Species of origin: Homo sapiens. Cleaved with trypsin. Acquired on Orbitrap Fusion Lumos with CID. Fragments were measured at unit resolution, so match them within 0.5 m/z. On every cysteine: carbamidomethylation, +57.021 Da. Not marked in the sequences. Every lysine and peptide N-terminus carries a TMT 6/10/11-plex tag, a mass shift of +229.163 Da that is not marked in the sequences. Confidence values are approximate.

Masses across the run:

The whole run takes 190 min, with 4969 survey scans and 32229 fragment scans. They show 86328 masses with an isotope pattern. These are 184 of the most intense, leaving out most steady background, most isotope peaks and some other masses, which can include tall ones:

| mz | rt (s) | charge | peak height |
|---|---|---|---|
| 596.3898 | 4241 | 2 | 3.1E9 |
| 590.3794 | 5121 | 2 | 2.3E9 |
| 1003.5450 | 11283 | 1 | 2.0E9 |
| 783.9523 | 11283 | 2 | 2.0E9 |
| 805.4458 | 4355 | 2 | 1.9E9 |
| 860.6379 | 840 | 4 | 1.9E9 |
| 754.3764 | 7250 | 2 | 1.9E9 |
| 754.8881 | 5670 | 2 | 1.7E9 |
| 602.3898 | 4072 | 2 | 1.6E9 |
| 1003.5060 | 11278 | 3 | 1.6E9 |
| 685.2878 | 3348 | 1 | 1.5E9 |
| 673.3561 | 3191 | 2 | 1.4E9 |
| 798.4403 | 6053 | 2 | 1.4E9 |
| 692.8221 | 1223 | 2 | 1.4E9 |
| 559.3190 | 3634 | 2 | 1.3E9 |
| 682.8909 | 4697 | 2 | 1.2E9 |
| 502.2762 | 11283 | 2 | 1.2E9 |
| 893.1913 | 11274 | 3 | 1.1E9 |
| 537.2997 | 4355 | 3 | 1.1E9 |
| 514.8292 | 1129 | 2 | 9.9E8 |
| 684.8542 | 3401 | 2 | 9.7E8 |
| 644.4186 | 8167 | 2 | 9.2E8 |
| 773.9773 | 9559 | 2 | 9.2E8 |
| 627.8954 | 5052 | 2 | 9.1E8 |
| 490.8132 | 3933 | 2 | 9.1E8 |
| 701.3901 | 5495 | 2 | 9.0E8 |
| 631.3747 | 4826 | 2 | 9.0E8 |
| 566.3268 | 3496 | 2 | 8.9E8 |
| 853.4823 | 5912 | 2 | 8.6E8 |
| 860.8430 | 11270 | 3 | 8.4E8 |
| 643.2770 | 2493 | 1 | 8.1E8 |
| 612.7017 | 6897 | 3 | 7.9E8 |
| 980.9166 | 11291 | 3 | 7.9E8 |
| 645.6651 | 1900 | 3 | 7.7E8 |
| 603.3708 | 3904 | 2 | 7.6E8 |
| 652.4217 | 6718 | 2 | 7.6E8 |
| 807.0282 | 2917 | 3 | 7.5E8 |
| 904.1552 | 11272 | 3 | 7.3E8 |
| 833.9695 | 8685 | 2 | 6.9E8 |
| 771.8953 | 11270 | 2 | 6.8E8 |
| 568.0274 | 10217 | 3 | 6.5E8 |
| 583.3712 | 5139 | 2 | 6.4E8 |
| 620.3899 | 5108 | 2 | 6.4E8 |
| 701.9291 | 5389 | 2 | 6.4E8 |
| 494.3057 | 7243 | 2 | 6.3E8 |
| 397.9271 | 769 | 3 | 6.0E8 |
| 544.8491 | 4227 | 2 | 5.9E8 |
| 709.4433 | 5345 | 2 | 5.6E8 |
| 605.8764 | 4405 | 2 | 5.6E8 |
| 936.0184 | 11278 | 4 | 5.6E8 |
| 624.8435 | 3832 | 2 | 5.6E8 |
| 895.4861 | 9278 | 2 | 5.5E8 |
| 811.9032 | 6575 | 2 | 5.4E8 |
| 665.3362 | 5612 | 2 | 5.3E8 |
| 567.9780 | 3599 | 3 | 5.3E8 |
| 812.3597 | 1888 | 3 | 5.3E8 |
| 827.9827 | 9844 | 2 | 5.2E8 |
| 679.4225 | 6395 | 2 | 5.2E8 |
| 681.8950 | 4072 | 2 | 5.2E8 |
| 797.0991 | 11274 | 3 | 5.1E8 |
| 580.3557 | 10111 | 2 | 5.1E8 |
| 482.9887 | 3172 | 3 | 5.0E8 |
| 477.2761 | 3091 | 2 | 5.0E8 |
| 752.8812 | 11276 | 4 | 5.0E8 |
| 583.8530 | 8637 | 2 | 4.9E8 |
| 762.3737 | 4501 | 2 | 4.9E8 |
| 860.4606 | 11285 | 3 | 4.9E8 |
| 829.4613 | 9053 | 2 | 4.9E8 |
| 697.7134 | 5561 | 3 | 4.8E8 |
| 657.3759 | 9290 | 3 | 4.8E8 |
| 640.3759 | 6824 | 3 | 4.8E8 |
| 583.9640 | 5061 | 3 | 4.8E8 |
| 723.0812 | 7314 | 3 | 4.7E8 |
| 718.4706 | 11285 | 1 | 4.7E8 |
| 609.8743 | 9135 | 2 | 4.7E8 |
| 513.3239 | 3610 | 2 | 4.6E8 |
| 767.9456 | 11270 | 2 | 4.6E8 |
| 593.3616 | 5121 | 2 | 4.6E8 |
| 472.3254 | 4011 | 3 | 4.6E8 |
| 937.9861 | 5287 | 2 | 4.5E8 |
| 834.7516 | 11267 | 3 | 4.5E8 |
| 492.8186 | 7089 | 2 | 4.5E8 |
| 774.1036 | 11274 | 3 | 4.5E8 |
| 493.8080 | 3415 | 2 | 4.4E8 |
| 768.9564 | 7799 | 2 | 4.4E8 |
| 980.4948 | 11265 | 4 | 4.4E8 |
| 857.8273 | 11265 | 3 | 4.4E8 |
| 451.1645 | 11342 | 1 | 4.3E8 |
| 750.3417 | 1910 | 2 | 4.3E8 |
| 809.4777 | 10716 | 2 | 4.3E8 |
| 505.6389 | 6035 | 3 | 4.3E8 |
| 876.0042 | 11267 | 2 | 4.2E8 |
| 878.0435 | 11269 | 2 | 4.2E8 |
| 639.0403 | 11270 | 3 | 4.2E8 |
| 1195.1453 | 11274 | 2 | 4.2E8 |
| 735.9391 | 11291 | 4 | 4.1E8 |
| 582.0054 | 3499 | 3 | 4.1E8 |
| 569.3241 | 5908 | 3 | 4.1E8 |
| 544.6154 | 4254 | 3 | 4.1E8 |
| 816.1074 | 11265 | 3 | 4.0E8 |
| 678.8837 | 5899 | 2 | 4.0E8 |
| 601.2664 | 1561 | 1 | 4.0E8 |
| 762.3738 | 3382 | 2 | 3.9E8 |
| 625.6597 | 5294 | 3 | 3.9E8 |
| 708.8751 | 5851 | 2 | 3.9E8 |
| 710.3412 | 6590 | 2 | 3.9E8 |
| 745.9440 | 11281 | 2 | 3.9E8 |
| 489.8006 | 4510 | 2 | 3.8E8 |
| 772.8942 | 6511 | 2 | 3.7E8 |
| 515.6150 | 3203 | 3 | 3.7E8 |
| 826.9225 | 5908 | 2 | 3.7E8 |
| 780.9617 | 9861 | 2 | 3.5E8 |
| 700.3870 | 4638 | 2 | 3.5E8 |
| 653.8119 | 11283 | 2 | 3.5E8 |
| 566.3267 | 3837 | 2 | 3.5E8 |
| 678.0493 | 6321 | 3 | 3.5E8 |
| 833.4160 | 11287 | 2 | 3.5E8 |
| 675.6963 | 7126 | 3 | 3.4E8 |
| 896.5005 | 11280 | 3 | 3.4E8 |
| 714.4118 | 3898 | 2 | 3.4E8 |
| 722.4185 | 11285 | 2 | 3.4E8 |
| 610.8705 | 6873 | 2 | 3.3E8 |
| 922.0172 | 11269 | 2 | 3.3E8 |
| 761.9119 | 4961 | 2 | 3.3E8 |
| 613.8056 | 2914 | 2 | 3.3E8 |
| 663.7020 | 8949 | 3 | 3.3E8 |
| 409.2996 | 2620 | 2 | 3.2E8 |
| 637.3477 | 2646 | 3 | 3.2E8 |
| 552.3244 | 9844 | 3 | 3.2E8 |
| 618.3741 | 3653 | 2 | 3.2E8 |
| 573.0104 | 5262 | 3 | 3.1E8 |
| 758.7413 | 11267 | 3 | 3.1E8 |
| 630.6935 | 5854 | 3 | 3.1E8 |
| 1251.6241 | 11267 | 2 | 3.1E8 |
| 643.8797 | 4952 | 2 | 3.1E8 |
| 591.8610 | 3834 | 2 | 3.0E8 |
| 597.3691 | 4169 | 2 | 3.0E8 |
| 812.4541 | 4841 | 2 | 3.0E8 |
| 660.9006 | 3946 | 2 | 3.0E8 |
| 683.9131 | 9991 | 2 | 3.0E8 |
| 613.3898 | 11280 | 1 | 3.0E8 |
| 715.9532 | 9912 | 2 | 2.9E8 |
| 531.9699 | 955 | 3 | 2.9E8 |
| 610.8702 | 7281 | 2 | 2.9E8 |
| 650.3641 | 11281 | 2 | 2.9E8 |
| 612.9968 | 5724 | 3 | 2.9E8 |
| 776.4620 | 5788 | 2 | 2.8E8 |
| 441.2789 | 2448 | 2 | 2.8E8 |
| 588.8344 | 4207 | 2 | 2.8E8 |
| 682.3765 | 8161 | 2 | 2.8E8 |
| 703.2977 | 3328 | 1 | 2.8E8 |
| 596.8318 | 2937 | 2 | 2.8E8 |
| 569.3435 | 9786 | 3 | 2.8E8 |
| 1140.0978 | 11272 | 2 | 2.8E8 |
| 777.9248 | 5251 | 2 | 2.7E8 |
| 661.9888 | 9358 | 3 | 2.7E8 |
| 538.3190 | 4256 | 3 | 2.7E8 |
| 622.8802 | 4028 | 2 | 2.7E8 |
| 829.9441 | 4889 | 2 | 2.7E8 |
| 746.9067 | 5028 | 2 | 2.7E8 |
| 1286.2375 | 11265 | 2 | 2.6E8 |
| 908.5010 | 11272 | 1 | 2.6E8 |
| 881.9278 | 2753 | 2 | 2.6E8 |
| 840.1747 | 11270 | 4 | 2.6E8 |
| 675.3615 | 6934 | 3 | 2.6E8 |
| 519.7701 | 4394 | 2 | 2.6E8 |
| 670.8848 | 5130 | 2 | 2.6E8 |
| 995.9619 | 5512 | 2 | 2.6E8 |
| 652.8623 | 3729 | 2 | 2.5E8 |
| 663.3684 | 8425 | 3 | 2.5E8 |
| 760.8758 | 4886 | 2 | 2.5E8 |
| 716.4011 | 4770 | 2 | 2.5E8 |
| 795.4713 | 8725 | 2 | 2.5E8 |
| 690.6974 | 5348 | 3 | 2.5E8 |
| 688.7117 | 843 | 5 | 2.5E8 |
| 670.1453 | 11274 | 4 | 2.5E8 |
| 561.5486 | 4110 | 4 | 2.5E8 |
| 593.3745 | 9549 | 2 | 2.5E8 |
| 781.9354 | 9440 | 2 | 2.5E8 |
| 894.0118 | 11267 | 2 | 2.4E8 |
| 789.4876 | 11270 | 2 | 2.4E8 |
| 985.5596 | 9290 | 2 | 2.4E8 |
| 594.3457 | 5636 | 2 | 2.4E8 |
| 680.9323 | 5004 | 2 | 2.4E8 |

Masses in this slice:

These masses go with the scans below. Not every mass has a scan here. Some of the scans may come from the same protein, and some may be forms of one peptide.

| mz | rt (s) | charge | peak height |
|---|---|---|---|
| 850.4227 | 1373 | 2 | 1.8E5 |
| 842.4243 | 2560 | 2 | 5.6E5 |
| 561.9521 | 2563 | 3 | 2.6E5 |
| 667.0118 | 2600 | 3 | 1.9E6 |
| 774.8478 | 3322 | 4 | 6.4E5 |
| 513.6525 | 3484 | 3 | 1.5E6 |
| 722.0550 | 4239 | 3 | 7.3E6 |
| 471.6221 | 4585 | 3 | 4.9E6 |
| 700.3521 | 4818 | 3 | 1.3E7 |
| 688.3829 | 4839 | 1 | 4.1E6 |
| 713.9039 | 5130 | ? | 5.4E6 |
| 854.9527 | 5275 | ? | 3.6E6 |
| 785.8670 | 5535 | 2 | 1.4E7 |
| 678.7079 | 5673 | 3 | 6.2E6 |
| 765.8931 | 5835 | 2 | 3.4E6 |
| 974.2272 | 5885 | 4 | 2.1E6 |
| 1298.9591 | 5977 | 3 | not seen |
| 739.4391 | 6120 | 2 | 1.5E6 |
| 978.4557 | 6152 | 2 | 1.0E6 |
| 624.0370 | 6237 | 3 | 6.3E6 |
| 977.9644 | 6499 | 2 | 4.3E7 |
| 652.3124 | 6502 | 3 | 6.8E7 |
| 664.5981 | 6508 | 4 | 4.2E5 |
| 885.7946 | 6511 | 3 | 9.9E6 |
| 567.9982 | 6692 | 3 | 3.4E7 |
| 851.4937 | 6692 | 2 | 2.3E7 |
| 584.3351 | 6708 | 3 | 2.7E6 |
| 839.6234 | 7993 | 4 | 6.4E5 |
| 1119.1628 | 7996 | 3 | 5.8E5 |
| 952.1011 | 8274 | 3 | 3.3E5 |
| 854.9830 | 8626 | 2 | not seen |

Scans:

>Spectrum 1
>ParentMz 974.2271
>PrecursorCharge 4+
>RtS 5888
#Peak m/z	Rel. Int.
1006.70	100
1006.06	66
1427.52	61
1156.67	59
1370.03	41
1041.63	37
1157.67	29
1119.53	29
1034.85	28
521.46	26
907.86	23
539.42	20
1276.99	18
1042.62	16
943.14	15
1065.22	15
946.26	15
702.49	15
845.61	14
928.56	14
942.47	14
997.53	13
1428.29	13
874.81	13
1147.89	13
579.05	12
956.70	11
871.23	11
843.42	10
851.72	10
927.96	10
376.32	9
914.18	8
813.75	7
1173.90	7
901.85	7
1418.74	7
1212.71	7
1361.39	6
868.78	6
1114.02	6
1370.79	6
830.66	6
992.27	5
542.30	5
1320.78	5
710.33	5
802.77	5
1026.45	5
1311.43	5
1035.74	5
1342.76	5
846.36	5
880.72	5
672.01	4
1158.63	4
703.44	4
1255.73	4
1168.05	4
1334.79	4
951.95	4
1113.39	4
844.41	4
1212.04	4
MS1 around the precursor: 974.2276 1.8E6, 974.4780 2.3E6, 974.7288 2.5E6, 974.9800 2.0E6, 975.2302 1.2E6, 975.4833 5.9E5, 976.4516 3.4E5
Suggested sequence: QLSQATAAATNHTTDNGVGPEEESVDPNQYYK
Match confidence: very high, 99%
From: Lysine--tRNA ligase (KARS1, Q15046)
Assignments: 376.32 [y1], 521.46 [y6++ or y2-H2O], 539.42 [y2], 579.05 [y7++], 672.01 [y9++], 702.49 [y3], 703.44 [y3 isotope], 830.66 [y4], 871.23 [b15++], 914.18 [y13++], 927.96 [b16++], 942.47 [y14++], 956.70 [b17++], 992.27 [y15++], 1006.06 [b18++], 1034.85 [b19++], 1041.63 [y6], 1042.62 [y6 isotope], 1147.89 [b21++], 1156.67 [y7], 1157.67 [y7 isotope], 1255.73 [y8], 1276.99 [b23++], 1342.76 [y9], 1370.03 [b25++], 1427.52 [b26++]

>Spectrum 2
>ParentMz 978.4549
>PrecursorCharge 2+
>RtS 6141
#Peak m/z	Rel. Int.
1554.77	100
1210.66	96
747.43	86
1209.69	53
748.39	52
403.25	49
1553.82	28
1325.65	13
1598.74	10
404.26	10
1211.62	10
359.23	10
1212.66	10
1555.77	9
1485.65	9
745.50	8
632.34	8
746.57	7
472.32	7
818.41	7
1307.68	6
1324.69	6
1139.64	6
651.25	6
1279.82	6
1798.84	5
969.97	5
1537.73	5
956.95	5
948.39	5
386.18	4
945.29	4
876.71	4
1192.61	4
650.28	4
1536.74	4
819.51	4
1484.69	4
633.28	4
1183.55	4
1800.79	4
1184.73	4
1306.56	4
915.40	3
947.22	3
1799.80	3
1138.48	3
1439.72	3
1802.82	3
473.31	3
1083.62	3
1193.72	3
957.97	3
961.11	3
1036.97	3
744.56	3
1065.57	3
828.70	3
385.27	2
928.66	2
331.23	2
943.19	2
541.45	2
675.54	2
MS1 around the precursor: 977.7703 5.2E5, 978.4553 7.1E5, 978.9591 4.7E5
Suggested sequence: EICN(+0.98)AYTELNDPMR
Match confidence: very high, 98%
From: Lysine--tRNA ligase (KARS1, Q15046)
Assignments: 331.23 [a1], 359.23 [b1], 385.27 [y3-H2O], 386.18 [y3-NH3], 403.25 [y3], 404.26 [y3 isotope], 472.32 [b2], 473.31 [b2 isotope], 632.34 [y5 or b3], 745.50 [y6], 747.43 [b4], 748.39 [b4 isotope], 818.41 [b5], 819.51 [b5 isotope], 1065.57 [b7-NH3], 1138.48 [y9], 1192.61 [y10-NH3], 1209.69 [y10], 1211.62 [b8], 1484.69 [y12], 1536.74 [b11-NH3], 1553.82 [b11]

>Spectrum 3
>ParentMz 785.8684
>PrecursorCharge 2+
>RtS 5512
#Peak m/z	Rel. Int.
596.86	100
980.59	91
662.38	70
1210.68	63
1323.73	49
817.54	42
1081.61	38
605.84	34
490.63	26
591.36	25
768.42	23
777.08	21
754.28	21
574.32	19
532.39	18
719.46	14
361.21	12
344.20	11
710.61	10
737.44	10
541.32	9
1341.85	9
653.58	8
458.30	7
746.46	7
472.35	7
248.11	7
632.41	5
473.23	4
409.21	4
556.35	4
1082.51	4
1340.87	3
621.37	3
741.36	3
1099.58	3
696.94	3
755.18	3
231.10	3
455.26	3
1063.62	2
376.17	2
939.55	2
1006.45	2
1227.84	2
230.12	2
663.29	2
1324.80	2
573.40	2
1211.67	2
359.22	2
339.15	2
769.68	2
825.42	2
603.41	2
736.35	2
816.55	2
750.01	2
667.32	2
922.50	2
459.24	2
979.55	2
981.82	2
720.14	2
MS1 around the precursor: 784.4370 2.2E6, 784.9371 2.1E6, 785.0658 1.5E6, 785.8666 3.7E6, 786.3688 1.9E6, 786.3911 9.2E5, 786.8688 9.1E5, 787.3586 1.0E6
Relative to scan 2, this peptide measures about 385.17 Da lighter. Shared peaks include scan 2's b1 and b2. Moved by the same mass: scan 2's y12 to 1099.58 (y9 here).
Suggested sequence: EICNAYTELND
Match confidence: very high, 99%
From: Lysine--tRNA ligase (KARS1, Q15046)
Assignments: 230.12 [y2-H2O], 231.10 [y2-NH3], 248.11 [y2], 344.20 [y3-NH3], 359.22 [b1], 361.21 [y3], 472.35 [b2], 573.40 [y5-H2O], 574.32 [y5-NH3], 591.36 [y5], 632.41 [b3], 737.44 [y6-NH3], 746.46 [b4], 754.28 [y6], 755.18 [y6 isotope], 777.08 [precursor-H2O++], 817.54 [b5], 922.50 [y8-NH3], 939.55 [y8], 980.59 [b6], 1063.62 [b7-H2O], 1081.61 [b7], 1099.58 [y9], 1210.68 [b8], 1211.67 [b8 isotope], 1323.73 [b9], 1324.80 [b9 isotope]

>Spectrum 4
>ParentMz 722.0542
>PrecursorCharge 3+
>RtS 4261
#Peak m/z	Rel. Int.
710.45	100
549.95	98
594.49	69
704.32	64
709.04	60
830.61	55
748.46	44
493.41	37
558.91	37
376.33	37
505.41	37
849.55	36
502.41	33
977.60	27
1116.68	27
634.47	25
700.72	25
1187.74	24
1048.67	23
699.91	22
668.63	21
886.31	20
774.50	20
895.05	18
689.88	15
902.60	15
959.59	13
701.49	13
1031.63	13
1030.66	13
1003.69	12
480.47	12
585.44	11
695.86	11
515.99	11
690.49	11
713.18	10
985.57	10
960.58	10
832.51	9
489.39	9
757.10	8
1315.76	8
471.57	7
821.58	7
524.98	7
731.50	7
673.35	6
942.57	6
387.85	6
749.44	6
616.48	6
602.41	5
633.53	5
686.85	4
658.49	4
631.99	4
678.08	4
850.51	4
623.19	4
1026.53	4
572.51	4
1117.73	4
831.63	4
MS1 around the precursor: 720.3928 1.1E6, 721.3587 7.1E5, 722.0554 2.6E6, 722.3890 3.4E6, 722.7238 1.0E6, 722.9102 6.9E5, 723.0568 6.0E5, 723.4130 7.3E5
Suggested sequence: SSVDGVQTLAQTNEEK
Match confidence: very high, 99%
From: Retroelement silencing factor 1 (RESF1, Q9HCM1)
Assignments: 376.33 [y1], 489.39 [y6++], 493.41 [b8-H2O++], 502.41 [b8++], 505.41 [y2], 524.98 [y7++], 549.95 [b9-H2O++], 558.91 [b9++], 572.51 [y8-H2O++], 585.44 [b10-H2O++], 594.49 [b10++], 616.48 [y3-H2O], 631.99 [y9++], 634.47 [y3], 658.49 [b11++], 695.86 [y10++], 699.91 [b12-H2O++], 709.04 [b12++], 731.50 [y4-NH3], 748.46 [y4], 749.44 [y4 isotope], 757.10 [b13-H2O++], 774.50 [b6], 821.58 [b14-H2O++], 830.61 [b14++], 832.51 [y5-NH3], 849.55 [y5], 850.51 [y5 isotope], 886.31 [b15-H2O++], 895.05 [b15++], 902.60 [b7], 959.59 [y6-H2O], 977.60 [y6], 985.57 [b8-H2O], 1003.69 [b8], 1030.66 [y7-H2O], 1031.63 [y7-NH3], 1048.67 [y7], 1116.68 [b9], 1117.73 [b9 isotope], 1187.74 [b10], 1315.76 [b11]

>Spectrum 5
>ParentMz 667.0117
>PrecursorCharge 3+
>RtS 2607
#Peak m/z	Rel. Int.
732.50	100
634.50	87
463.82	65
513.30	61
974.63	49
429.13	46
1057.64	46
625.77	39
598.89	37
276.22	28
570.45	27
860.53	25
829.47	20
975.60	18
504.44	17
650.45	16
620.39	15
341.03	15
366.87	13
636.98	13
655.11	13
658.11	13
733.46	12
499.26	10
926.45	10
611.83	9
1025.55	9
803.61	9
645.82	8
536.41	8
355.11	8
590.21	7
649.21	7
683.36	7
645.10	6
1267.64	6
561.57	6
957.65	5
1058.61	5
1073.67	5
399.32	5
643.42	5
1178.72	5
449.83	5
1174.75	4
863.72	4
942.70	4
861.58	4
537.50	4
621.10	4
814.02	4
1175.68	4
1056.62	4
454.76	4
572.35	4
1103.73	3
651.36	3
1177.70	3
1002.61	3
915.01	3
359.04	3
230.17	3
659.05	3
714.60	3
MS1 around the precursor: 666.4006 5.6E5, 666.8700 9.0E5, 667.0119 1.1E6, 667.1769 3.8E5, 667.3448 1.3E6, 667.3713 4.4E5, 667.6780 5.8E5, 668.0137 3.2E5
Suggested sequence: HNSDNEVNGAPVYVVR
Match confidence: very high, 99%
From: Phospholipid-transporting ATPase IF (ATP11B, Q9Y2G3)
Assignments: 366.87 [y6++], 399.32 [b5++], 463.82 [b6++], 504.44 [b7-H2O++], 513.30 [b7++], 536.41 [y4], 570.45 [b8++], 598.89 [b9++], 625.77 [b10-NH3++ or b10-H2O++], 634.50 [b10++], 683.36 [b4], 732.50 [y6], 733.46 [y6 isotope], 803.61 [y7], 814.02 [b13++], 860.53 [y8], 861.58 [y8 isotope], 926.45 [b6], 974.63 [y9], 975.60 [y9 isotope], 1025.55 [b7], 1056.62 [y10-NH3], 1073.67 [y10], 1267.64 [b10]

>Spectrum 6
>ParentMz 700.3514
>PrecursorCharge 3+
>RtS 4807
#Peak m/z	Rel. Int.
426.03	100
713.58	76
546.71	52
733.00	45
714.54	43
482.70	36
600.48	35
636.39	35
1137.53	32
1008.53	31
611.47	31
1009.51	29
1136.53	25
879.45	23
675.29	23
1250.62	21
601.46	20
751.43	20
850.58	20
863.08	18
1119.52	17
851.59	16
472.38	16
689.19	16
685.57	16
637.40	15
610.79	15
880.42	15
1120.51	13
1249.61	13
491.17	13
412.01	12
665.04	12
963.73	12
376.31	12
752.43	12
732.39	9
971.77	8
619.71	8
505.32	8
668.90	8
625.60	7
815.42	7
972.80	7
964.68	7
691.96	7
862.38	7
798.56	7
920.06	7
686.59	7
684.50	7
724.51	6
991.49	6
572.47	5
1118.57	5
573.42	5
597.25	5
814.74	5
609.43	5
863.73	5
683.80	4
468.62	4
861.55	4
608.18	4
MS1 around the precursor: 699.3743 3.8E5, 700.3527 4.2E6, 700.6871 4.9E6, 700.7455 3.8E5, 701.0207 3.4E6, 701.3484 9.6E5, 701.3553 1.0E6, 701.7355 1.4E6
Suggested sequence: LEGAIHLQEQDMENSR
Match confidence: very high, 99%
From: HAUS augmin-like complex subunit 4 (HAUS4, Q9H6D7)
Assignments: 376.31 [y3], 426.03 [b6++], 472.38 [b2], 482.70 [b7++], 505.32 [y4], 546.71 [b8++], 572.47 [a4], 600.48 [b4], 610.79 [b9++], 625.60 [y10++], 636.39 [y5], 637.40 [y5 isotope], 675.29 [b10++], 685.57 [a5 or y11-NH3++], 713.58 [b5], 714.54 [b5 isotope], 732.39 [b11++], 751.43 [y6], 752.43 [y6 isotope], 814.74 [y14++], 850.58 [b6], 879.45 [y7], 880.42 [y7 isotope], 963.73 [b7], 964.68 [b7 isotope], 991.49 [y8-NH3], 1008.53 [y8], 1118.57 [y9-H2O], 1119.52 [y9-NH3], 1120.51 [y9-NH3 isotope], 1136.53 [y9], 1249.61 [y10]

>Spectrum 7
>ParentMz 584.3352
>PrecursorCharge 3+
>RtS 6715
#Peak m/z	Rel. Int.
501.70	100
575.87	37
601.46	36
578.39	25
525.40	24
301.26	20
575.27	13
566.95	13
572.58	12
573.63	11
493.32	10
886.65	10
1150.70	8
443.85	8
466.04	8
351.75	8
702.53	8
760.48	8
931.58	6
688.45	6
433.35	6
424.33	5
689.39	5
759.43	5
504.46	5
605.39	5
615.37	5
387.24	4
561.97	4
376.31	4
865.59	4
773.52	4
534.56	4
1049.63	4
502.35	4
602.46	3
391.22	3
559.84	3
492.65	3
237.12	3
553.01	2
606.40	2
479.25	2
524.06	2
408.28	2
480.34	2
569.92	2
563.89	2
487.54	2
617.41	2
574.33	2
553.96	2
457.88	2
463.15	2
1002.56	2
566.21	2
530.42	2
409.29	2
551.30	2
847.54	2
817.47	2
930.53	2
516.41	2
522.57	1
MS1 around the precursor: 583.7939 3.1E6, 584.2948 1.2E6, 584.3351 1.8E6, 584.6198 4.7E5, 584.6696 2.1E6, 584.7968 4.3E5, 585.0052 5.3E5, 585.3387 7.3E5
Suggested sequence: FPQNGLYTPQK
Match confidence: very high, 99%
From: Phospholipid-transporting ATPase IF (ATP11B, Q9Y2G3)
Assignments: 301.26 [y3++], 351.75 [y4++], 376.31 [y1], 387.24 [b5++], 424.33 [y5-H2O++], 433.35 [y5++], 443.85 [b6++], 504.46 [y2], 525.40 [b7++], 575.27 [y8++], 578.39 [precursor-H2O+++], 601.46 [y3], 615.37 [b9-H2O++], 702.53 [y4], 773.52 [b5], 865.59 [y5], 886.65 [b6], 1049.63 [b7], 1150.70 [b8]

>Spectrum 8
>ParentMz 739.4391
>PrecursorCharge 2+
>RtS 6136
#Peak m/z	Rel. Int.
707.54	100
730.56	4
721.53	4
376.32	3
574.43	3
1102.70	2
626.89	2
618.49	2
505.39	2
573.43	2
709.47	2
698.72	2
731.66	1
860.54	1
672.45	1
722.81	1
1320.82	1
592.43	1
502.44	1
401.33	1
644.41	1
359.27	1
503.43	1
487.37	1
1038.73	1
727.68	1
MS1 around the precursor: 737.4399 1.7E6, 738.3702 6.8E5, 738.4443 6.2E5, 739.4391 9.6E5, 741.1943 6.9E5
Suggested sequence: EQM(+15.99)LLLEK
Match confidence: high, 90%
From: HAUS augmin-like complex subunit 4 (HAUS4, Q9H6D7)
Assignments: 376.32 [y1], 505.39 [y2], 618.49 [y3], 860.54 [b5]

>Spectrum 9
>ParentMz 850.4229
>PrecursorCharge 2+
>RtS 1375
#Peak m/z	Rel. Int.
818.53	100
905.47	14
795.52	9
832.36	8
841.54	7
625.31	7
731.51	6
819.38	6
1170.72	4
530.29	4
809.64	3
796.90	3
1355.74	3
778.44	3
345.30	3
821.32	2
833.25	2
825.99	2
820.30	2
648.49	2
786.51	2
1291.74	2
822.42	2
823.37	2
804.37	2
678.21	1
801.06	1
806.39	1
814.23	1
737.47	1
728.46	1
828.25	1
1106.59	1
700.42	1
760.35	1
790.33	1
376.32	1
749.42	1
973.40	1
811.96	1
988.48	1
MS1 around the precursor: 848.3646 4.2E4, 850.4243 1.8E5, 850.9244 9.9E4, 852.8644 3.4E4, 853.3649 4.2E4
Suggested sequence: DGQPYDM(+15.99)GGSAK
Match confidence: very high, 99%
From: ATP-dependent DNA helicase Q5 (RECQL5, O94762)
Assignments: 345.30 [b1], 376.32 [y1], 530.29 [b3], 648.49 [y5], 778.44 [y6-NH3], 795.52 [y6], 841.54 [precursor-H2O++], 905.47 [b6], 1170.72 [y9], 1355.74 [y11]

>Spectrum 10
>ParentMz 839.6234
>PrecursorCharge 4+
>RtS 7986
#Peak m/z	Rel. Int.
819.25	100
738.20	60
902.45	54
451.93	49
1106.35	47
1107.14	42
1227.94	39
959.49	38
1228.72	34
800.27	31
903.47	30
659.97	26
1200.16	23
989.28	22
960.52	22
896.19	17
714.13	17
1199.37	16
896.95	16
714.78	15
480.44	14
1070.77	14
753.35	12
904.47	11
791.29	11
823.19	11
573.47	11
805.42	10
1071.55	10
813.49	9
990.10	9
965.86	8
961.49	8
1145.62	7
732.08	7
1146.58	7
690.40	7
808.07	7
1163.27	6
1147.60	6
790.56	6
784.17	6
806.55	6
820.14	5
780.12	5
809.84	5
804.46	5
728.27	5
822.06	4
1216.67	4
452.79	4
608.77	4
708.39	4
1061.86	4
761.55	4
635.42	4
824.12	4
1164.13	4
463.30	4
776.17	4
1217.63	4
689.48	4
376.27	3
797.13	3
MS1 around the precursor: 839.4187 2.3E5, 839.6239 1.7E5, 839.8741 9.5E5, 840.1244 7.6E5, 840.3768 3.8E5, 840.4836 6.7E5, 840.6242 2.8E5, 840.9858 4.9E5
Suggested sequence: GLTCESCHTTQSAQWYAWGPPNMQCR
Match confidence: high, 90%
From: Metastasis-associated protein MTA2 (MTA2, O94776)
Assignments: 451.93 [y7++], 463.30 [y3], 480.44 [y8++], 573.47 [y9++], 608.77 [y10++], 708.39 [y5], 790.56 [b5], 805.42 [y6], 806.55 [y6 isotope], 896.19 [b14++], 902.45 [y7], 903.47 [y7 isotope], 959.49 [y8], 960.52 [y8 isotope], 989.28 [b15++], 1070.77 [b16++], 1106.35 [b17++], 1145.62 [y9], 1199.37 [b18++ or y10-NH3], 1216.67 [y10], 1217.63 [y10 isotope], 1227.94 [b19++]

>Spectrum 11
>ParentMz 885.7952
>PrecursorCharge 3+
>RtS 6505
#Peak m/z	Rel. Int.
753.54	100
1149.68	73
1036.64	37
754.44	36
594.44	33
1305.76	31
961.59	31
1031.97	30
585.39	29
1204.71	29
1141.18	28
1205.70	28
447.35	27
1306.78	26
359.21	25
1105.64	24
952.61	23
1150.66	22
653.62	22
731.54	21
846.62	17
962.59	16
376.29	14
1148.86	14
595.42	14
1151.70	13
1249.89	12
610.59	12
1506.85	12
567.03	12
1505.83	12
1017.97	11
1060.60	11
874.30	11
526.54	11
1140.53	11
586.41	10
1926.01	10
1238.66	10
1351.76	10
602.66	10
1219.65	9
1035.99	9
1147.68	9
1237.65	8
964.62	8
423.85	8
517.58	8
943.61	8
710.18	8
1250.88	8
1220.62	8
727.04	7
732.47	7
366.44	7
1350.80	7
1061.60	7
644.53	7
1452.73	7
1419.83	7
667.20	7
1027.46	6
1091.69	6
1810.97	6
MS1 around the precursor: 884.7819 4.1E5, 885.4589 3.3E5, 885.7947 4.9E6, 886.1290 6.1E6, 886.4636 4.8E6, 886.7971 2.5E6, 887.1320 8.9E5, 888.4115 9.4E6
Suggested sequence: EPEPAPNSVSITGSVDDHFAK
Match confidence: very high, 99%
From: Transcription cofactor vestigial-like protein 4 (VGLL4, Q14135)
Assignments: 359.21 [b1], 366.44 [y4++], 376.29 [y1], 423.85 [y5++], 447.35 [y2], 526.54 [b8++], 585.39 [b3], 586.41 [b3 isotope], 594.44 [y3], 595.42 [y3 isotope], 610.59 [b10-H2O++], 644.53 [y10-H2O++], 653.62 [y10++], 667.20 [b11-H2O++], 710.18 [y11++], 731.54 [y4], 732.47 [y4 isotope], 753.54 [y12++ or b5], 846.62 [y5 or y14++], 961.59 [y6], 962.59 [y6 isotope], 964.62 [b7], 1031.97 [b18++], 1035.99 [y18++], 1060.60 [y7], 1061.60 [y7 isotope], 1091.69 [y19-H2O++], 1147.68 [y8], 1204.71 [y9], 1205.70 [y9 isotope], 1219.65 [b10-H2O], 1220.62 [b10-H2O isotope], 1237.65 [b10], 1305.76 [y10], 1306.78 [y10 isotope], 1350.80 [b11], 1505.83 [y12], 1506.85 [y12 isotope]

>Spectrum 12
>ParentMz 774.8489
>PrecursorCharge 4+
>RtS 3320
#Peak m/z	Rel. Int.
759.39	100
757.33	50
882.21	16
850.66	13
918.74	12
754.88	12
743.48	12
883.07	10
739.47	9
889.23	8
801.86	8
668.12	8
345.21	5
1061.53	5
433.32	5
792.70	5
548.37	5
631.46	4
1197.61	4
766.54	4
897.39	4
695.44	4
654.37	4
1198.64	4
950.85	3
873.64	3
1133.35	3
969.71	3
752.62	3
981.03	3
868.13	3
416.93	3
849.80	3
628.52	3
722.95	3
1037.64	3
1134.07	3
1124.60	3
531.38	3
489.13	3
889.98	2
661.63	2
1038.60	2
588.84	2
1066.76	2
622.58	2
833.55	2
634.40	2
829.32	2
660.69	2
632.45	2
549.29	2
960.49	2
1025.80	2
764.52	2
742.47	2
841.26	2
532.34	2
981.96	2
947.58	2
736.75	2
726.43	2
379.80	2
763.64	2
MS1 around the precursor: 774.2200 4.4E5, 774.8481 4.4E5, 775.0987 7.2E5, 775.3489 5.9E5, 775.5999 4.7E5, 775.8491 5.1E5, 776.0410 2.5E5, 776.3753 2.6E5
Suggested sequence: N(+0.98)NFTCVACHPTEDCIASGHM(+15.99)DGK
Match confidence: moderate, 80%
Alternative assignments: NN(+0.98)FTCVACHPTEDCIASGHM(+15.99)DGK - very low, 15%
From: WD repeat-containing protein 75 (WDR75, Q8IWA0)
Assignments under the best match: 345.21 [b1], 433.32 [y2], 548.37 [y3], 549.29 [y3 isotope], 695.44 [y4], 833.55 [y13++], 850.66 [b20+++], 882.21 [y14++], 889.23 [b13++], 1037.64 [b7], 1197.61 [b8], 1198.64 [b8 isotope]

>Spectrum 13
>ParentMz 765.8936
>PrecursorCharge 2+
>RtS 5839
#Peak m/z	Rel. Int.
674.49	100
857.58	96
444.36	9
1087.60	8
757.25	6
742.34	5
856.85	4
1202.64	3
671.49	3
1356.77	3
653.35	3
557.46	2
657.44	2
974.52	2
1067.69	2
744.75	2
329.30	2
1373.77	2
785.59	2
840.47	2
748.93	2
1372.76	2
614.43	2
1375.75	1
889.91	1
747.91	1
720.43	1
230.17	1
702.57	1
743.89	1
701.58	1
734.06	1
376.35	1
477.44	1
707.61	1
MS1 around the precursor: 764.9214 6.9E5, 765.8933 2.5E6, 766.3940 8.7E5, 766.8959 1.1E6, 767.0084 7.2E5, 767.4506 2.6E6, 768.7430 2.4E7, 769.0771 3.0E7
Suggested sequence: VDLNADPLCER
Match confidence: very high, 99%
From: Breast cancer type 1 susceptibility protein (BRCA1, P38398)
Assignments: 329.30 [b1], 444.36 [b2], 557.46 [b3], 653.35 [b4-H2O], 657.44 [y5-NH3], 671.49 [b4], 674.49 [y5], 742.34 [b5], 757.25 [precursor-H2O++], 857.58 [b6], 974.52 [y8], 1067.69 [b8], 1087.60 [y9], 1202.64 [y10], 1356.77 [b10]

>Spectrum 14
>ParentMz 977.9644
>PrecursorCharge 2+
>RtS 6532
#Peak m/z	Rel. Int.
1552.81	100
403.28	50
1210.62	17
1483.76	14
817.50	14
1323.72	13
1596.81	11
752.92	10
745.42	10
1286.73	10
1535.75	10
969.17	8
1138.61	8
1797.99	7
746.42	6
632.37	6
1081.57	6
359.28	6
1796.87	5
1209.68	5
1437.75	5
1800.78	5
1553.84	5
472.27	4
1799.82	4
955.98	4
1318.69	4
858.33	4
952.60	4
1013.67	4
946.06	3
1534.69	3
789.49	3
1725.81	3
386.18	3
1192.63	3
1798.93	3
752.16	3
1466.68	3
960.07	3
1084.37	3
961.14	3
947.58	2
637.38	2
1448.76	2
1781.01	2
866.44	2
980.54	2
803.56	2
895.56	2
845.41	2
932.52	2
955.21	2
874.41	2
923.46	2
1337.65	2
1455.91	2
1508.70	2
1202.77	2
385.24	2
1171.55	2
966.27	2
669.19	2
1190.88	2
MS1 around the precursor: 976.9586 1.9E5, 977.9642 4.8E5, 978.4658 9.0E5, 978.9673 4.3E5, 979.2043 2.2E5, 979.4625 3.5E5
Compared with scan 2, this peptide measures about 0.98 Da lighter. Recurring here: that scan's b1, b2, y3, y6, y9 and y10.
Suggested sequence: EICNAYTELNDPMR
Match confidence: very high, 99%
From: Lysine--tRNA ligase (KARS1, Q15046)
Assignments: 359.28 [b1], 385.24 [y3-H2O], 386.18 [y3-NH3], 403.28 [y3], 472.27 [b2], 745.42 [y6], 746.42 [b4], 789.49 [a5], 817.50 [b5], 874.41 [y7], 952.60 [a6], 969.17 [precursor-H2O++], 980.54 [b6], 1081.57 [b7], 1138.61 [y9], 1209.68 [y10], 1210.62 [b8], 1323.72 [b9 or y11], 1437.75 [b10], 1466.68 [y12-NH3], 1483.76 [y12], 1534.69 [b11-H2O], 1535.75 [b11-NH3], 1552.81 [b11], 1553.84 [b11 isotope], 1596.81 [y13], 1781.01 [b13]

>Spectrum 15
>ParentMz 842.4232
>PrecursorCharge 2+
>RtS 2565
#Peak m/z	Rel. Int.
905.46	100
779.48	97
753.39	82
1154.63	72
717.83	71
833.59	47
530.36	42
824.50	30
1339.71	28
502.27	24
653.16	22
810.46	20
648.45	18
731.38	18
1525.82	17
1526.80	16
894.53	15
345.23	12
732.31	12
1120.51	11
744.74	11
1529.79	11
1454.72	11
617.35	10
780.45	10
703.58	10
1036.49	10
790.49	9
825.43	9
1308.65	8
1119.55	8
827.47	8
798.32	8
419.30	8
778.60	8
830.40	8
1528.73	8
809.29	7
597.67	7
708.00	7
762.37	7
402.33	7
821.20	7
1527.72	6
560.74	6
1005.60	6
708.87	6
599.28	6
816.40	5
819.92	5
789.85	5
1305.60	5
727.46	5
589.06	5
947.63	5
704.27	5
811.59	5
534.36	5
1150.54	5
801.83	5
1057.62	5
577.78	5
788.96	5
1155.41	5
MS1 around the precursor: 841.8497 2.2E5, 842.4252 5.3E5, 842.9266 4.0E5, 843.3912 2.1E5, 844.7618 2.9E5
Relative to scan 9, this peptide measures about 16.00 Da lighter. Recurring here: that scan's b1, b3, b6 and y5. Moved by the same mass: scan 9's y6 to 779.48, y9 to 1154.63, y11 to 1339.71.
Suggested sequence: DGQPYDMGGSAK
Match confidence: very high, 99%
From: ATP-dependent DNA helicase Q5 (RECQL5, O94762)
Assignments: 345.23 [b1], 402.33 [b2], 502.27 [a3], 530.36 [b3], 534.36 [y3], 577.78 [y9++], 648.45 [y5], 779.48 [y6], 780.45 [y6 isotope], 790.49 [b5], 833.59 [precursor-H2O++], 894.53 [y7], 905.46 [b6], 1036.49 [b7], 1057.62 [y8], 1150.54 [b9], 1154.63 [y9], 1308.65 [b11], 1339.71 [y11]

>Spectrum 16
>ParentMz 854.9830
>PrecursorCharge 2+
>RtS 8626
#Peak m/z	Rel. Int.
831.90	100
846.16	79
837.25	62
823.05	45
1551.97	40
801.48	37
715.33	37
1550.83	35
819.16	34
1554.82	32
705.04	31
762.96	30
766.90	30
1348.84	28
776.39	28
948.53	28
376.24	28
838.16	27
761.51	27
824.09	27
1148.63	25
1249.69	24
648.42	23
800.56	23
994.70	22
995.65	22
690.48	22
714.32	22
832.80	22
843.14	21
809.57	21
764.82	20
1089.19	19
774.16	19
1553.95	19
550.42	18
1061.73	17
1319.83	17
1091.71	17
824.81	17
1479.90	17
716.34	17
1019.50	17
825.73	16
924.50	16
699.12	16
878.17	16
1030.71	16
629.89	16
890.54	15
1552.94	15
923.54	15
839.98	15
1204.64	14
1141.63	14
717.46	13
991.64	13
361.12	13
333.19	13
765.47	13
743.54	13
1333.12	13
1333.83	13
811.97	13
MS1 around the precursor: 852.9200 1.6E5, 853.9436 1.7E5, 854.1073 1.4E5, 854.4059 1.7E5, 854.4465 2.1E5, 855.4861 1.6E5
Suggested sequence: MVTSLEESLNK
Match confidence: very high, 99%
From: Nucleoprotein TPR (TPR, P12270)
Assignments: 333.19 [a1], 361.12 [b1], 376.24 [y1], 648.42 [b4], 690.48 [y4], 743.54 [b5-H2O], 761.51 [b5], 846.16 [precursor-H2O++], 890.54 [b6], 948.53 [y6], 1019.50 [b7], 1061.73 [y7], 1148.63 [y8], 1249.69 [y9], 1333.83 [b10], 1348.84 [y10]

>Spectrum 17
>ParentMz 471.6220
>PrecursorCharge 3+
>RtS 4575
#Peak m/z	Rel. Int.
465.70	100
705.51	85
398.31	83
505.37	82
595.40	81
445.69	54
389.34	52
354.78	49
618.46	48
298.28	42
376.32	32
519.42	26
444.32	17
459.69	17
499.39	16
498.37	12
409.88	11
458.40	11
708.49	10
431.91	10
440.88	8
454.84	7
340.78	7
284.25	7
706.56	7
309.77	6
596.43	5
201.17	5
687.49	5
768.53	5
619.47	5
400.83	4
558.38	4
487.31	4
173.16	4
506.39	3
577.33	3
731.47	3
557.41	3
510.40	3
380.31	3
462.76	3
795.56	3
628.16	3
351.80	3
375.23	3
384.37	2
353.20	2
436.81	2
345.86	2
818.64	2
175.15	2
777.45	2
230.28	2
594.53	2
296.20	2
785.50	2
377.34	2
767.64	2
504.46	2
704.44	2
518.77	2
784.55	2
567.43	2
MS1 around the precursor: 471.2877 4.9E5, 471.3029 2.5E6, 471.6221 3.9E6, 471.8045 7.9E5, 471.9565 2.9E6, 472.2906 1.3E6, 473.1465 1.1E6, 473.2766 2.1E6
Suggested sequence: IDHLSIEK
Match confidence: very high, 99%
From: Mediator of RNA polymerase II transcription subunit 14 (MED14, O60244)
Assignments: 298.28 [b3++], 309.77 [y3++], 353.20 [y4++], 354.78 [b4++], 376.32 [y1], 377.34 [y1 isotope], 389.34 [b5-H2O++], 398.31 [b5++], 409.88 [y5++], 454.84 [b6++], 458.40 [b2], 465.70 [precursor-H2O+++], 505.37 [y2], 506.39 [y2 isotope], 519.42 [b7++], 595.40 [b3], 596.43 [b3 isotope], 618.46 [y3], 619.47 [y3 isotope], 687.49 [y4-H2O], 705.51 [y4], 706.56 [y4 isotope], 708.49 [b4], 777.45 [b5-H2O], 795.56 [b5], 818.64 [y5]

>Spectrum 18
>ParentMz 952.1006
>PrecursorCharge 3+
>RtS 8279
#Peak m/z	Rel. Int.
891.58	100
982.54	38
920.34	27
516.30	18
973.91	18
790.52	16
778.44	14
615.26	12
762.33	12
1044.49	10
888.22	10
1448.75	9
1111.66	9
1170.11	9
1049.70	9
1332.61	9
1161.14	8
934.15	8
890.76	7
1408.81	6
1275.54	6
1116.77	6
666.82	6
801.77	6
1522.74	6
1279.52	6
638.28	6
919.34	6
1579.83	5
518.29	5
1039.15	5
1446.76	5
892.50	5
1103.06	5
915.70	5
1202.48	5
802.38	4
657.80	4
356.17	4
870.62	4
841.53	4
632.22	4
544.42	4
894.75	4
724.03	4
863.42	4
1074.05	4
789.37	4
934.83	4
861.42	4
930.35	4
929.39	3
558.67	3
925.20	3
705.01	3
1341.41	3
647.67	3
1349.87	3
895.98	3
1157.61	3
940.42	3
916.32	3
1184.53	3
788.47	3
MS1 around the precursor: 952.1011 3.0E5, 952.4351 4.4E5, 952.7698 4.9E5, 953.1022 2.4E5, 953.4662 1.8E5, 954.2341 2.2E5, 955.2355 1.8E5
Suggested sequence: CSSTLLPGAYENGPEEGTFVCAEH
Match confidence: very high, 99%
From: MICAL-like protein 1 (MICALL1, Q8N3F8)
Assignments: 356.17 [y3], 516.30 [y4], 615.26 [y5], 638.28 [y11++], 666.82 [y12++], 724.03 [y13++], 762.33 [y6], 778.44 [b5], 788.47 [y14++], 790.52 [b13++], 863.42 [y7], 891.58 [b6], 892.50 [b6 isotope], 920.34 [y8], 934.15 [y17++], 982.54 [y18++], 1039.15 [y19++], 1049.70 [y9], 1111.66 [b19-H2O++], 1116.77 [b9], 1170.11 [b20++], 1275.54 [y11], 1332.61 [y12], 1408.81 [b11], 1446.76 [y13], 1522.74 [b12], 1579.83 [b13]

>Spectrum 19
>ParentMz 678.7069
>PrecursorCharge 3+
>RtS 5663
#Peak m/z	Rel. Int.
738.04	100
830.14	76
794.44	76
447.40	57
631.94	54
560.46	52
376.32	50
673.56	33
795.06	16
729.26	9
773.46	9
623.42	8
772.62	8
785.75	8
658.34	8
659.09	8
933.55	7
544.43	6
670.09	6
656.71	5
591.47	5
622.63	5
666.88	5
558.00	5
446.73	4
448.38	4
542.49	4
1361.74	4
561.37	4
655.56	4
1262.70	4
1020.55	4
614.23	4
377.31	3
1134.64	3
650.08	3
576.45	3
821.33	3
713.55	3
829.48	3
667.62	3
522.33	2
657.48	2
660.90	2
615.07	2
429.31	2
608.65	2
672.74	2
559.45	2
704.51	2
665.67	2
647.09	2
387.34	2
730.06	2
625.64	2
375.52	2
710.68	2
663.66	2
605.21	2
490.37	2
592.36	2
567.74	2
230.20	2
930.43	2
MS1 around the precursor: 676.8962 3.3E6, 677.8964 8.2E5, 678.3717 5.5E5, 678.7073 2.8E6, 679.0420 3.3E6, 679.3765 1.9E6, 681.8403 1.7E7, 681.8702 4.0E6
Suggested sequence: NSLNDCSNQVILAK
Match confidence: very high, 99%
From: Breast cancer type 1 susceptibility protein (BRCA1, P38398)
Assignments: 376.32 [y1], 377.31 [y1 isotope], 429.31 [y2-H2O], 447.40 [y2], 448.38 [y2 isotope], 544.43 [b3], 560.46 [y3], 561.37 [y3 isotope], 655.56 [y4-H2O], 658.34 [b4], 673.56 [y4], 729.26 [b11-H2O++], 738.04 [b11++], 772.62 [y5], 773.46 [b5], 794.44 [b12++], 830.14 [b13++], 933.55 [b6], 1020.55 [b7], 1134.64 [b8], 1262.70 [b9], 1361.74 [b10]

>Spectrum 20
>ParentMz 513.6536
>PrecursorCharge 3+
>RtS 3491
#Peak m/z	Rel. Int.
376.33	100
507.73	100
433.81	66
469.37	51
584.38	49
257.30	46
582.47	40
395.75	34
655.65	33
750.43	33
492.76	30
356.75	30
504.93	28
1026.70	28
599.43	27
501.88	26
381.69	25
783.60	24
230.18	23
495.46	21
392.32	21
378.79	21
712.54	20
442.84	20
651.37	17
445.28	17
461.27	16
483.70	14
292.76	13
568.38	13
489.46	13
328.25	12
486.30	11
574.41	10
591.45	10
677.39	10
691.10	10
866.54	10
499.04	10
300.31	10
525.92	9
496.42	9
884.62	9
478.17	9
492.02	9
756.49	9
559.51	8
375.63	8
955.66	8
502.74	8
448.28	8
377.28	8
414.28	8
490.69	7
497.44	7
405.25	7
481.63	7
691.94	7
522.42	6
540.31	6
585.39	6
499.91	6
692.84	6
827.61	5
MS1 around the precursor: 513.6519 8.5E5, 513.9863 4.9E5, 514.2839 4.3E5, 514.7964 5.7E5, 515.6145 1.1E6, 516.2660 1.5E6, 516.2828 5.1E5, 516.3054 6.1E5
Suggested sequence: QQLLATAAHK
Match confidence: very high, 99%
From: ATP-dependent DNA helicase Q5 (RECQL5, O94762)
Assignments: 257.30 [y2++], 292.76 [y3++], 328.25 [y4++], 376.33 [y1], 377.28 [y1 isotope], 378.79 [y5++], 392.32 [b5++], 405.25 [y6-H2O++], 414.28 [y6++], 433.81 [b6-H2O++], 442.84 [b6++], 469.37 [b7-H2O++ or b2-NH3], 486.30 [b2], 504.93 [b8-H2O++], 507.73 [precursor-H2O+++], 582.47 [b9++ or b3-NH3], 584.38 [y3], 585.39 [y3 isotope], 591.45 [y9++], 599.43 [b3], 655.65 [y4], 712.54 [b4], 756.49 [y5], 783.60 [b5], 827.61 [y6], 884.62 [b6], 955.66 [b7], 1026.70 [b8]

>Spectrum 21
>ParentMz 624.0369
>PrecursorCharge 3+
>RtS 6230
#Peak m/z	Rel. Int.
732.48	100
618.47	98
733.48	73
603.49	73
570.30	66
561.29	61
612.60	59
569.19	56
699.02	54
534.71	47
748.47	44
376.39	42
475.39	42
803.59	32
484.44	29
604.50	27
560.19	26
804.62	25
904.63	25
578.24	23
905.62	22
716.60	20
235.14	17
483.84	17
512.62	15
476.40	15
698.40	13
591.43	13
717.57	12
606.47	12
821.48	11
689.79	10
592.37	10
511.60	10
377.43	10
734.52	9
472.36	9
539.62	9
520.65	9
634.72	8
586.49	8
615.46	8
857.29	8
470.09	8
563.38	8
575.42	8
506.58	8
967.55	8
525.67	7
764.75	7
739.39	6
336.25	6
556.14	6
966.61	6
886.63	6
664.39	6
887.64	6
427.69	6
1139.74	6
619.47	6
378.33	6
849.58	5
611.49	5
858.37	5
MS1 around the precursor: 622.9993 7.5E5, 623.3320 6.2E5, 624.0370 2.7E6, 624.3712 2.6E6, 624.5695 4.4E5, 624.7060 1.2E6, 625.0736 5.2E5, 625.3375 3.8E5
Suggested sequence: QNFIPHTSLQVK
Match confidence: very high, 99%
From: Retroelement silencing factor 1 (RESF1, Q9HCM1)
Assignments: 376.39 [y1], 377.43 [y1 isotope], 472.36 [b2], 475.39 [y2], 476.40 [y2 isotope], 483.84 [b6++], 534.71 [b7++], 570.30 [y8++], 578.24 [b8++], 586.49 [y3-NH3], 591.43 [a3], 603.49 [y3], 604.50 [y3 isotope], 618.47 [precursor-H2O+++], 634.72 [b9++], 698.40 [b10++], 716.60 [y4], 717.57 [y4 isotope], 732.48 [b4], 803.59 [y5], 886.63 [y6-H2O], 904.63 [y6], 966.61 [b6]

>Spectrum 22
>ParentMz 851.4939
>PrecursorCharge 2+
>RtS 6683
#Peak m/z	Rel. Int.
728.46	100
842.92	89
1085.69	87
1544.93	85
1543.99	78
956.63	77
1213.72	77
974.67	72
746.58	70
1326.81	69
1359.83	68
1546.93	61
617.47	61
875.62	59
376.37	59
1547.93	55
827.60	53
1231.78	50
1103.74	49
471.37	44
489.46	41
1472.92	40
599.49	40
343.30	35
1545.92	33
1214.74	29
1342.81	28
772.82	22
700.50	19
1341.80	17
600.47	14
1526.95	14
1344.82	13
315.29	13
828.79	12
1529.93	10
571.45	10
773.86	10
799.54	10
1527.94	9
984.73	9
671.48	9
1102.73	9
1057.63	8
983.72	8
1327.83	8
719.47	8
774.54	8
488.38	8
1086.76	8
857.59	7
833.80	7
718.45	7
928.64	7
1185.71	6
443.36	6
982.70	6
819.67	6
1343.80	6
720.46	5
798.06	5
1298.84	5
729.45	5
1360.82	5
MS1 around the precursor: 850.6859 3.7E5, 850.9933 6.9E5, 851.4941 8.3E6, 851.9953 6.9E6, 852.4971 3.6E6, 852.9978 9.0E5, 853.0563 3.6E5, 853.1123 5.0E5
Suggested sequence: LQQEVEEQLK
Match confidence: very high, 99%
From: HAUS augmin-like complex subunit 4 (HAUS4, Q9H6D7)
Assignments: 315.29 [a1], 343.30 [b1], 376.37 [y1], 443.36 [a2], 471.37 [b2], 489.46 [y2], 571.45 [a3], 599.49 [b3], 617.47 [y3], 671.48 [y9-H2O++], 700.50 [a4], 728.46 [b4], 746.58 [y4], 799.54 [a5], 827.60 [b5], 828.79 [b5 isotope], 842.92 [precursor-H2O++], 857.59 [y5-H2O], 875.62 [y5], 928.64 [a6], 956.63 [b6], 974.67 [y6], 1057.63 [a7], 1085.69 [b7], 1103.74 [y7], 1185.71 [a8], 1213.72 [b8], 1231.78 [y8], 1298.84 [a9], 1326.81 [b9], 1327.83 [b9 isotope], 1341.80 [y9-H2O], 1342.81 [y9-NH3], 1343.80 [y9-NH3 isotope], 1359.83 [y9], 1360.82 [y9 isotope]

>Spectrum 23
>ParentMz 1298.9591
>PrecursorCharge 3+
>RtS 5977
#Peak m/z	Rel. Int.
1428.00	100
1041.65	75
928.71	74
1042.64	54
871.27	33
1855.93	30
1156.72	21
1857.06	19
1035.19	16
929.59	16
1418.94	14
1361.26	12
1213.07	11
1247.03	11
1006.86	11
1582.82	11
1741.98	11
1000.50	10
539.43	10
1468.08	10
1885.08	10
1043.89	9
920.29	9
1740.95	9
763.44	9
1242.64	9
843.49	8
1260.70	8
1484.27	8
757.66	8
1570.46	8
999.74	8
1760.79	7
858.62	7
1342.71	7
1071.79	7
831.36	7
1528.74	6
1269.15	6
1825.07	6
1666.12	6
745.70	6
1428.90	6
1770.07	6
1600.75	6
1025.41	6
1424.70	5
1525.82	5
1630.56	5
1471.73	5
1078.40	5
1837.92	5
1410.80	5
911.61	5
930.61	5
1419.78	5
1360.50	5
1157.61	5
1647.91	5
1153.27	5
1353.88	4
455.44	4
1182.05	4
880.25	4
Compared with scan 1, the neutral mass is about 0.98 Da heavier. Shared peaks include scan 1's b15++, b19++, b26++, y2, y6, y7 and y9.
Suggested sequence: QLSQATAAATN(+0.98)HTTDNGVGPEEESVDPNQYYK
Match confidence: moderate, 70%
Alternative assignments: QLSQATAAATNHTTDN(+0.98)GVGPEEESVDPNQYYK - very low, 25%
From: Lysine--tRNA ligase (KARS1, Q15046)
Assignments under the best match: 539.43 [y2], 757.66 [b5], 763.44 [b13++], 858.62 [b6], 871.27 [b15++], 911.61 [b7-H2O], 928.71 [b16++], 1000.50 [b8], 1006.86 [b18++], 1035.19 [b19++], 1041.65 [y6], 1042.64 [y6 isotope], 1071.79 [b9], 1156.72 [y7], 1157.61 [y7 isotope], 1213.07 [b22++], 1342.71 [y9], 1361.26 [b25-H2O++], 1418.94 [b26-H2O++], 1424.70 [b12], 1428.00 [b26++], 1471.73 [y10], 1525.82 [b13], 1582.82 [y11-H2O], 1600.75 [y11], 1741.98 [b15], 1837.92 [b16-H2O], 1855.93 [b16], 1857.06 [b16 isotope]

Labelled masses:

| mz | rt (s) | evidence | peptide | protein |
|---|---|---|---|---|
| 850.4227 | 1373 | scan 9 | DGQPYDM(+15.99)GGSAK | RECQL5 |
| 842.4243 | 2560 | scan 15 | DGQPYDMGGSAK | RECQL5 |
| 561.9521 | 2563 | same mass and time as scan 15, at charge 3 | DGQPYDMGGSAK | RECQL5 |
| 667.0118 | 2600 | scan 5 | HNSDNEVNGAPVYVVR | ATP11B |
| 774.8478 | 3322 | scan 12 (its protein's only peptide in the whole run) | N(+0.98)NFTCVACHPTEDCIASGHM(+15.99)DGK (site uncertain) | WDR75 (rests on one peptide) |
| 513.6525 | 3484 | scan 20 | QQLLATAAHK | RECQL5 |
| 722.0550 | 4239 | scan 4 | SSVDGVQTLAQTNEEK | RESF1 |
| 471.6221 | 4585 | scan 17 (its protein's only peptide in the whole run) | IDHLSIEK | MED14 (rests on one peptide) |
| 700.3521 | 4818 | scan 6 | LEGAIHLQEQDMENSR | HAUS4 |
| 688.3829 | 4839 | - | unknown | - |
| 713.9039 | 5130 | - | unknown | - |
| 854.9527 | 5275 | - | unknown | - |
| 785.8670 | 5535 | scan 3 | EICNAYTELND | KARS1 |
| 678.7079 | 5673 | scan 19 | NSLNDCSNQVILAK | BRCA1 |
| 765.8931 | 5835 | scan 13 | VDLNADPLCER | BRCA1 |
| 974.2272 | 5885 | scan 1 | QLSQATAAATNHTTDNGVGPEEESVDPNQYYK | KARS1 |
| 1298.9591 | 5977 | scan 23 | QLSQATAAATN(+0.98)HTTDNGVGPEEESVDPNQYYK (site uncertain) | KARS1 |
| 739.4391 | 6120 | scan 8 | EQM(+15.99)LLLEK | HAUS4 |
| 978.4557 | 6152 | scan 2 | EICN(+0.98)AYTELNDPMR | KARS1 |
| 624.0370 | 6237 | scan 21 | QNFIPHTSLQVK | RESF1 |
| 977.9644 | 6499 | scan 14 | EICNAYTELNDPMR | KARS1 |
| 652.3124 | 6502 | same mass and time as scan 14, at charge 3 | EICNAYTELNDPMR | KARS1 |
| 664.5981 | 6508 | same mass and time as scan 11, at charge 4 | EPEPAPNSVSITGSVDDHFAK | VGLL4 |
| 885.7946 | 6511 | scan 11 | EPEPAPNSVSITGSVDDHFAK | VGLL4 |
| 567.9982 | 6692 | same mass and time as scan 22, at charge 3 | LQQEVEEQLK | HAUS4 |
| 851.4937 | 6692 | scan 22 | LQQEVEEQLK | HAUS4 |
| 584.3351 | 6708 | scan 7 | FPQNGLYTPQK | ATP11B |
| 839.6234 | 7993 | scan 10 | GLTCESCHTTQSAQWYAWGPPNMQCR | MTA2 |
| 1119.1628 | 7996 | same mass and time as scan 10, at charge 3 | GLTCESCHTTQSAQWYAWGPPNMQCR | MTA2 |
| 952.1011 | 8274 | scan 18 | CSSTLLPGAYENGPEEGTFVCAEH | MICALL1 |
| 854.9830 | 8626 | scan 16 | MVTSLEESLNK | TPR |

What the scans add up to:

- Scans 1, 2, 3, 14 and 23: 3 peptides of Lysine--tRNA ligase (KARS1, Q15046). These scans cover residues 47-78 and 494-507 of its 597 residues.
- Scans 4 and 21: 2 peptides of Retroelement silencing factor 1 (RESF1, Q9HCM1). These scans cover residues 234-245 and 356-371 of its 1747 residues.
- Scans 5 and 7: 2 peptides of Phospholipid-transporting ATPase IF (ATP11B, Q9Y2G3). These scans cover residues 28-38 and 113-128 of its 1177 residues.
- Scans 6, 8 and 22: 3 peptides of HAUS augmin-like complex subunit 4 (HAUS4, Q9H6D7). These scans cover residues 164-173, 222-229 and 306-321 of its 363 residues.
- Scans 9, 15 and 20: 2 peptides of ATP-dependent DNA helicase Q5 (RECQL5, O94762). These scans cover residues 614-625 and 750-759 of its 991 residues.
- Scans 13 and 19: 2 peptides of Breast cancer type 1 susceptibility protein (BRCA1, P38398). These scans cover residues 340-350 and 1265-1278 of its 1863 residues.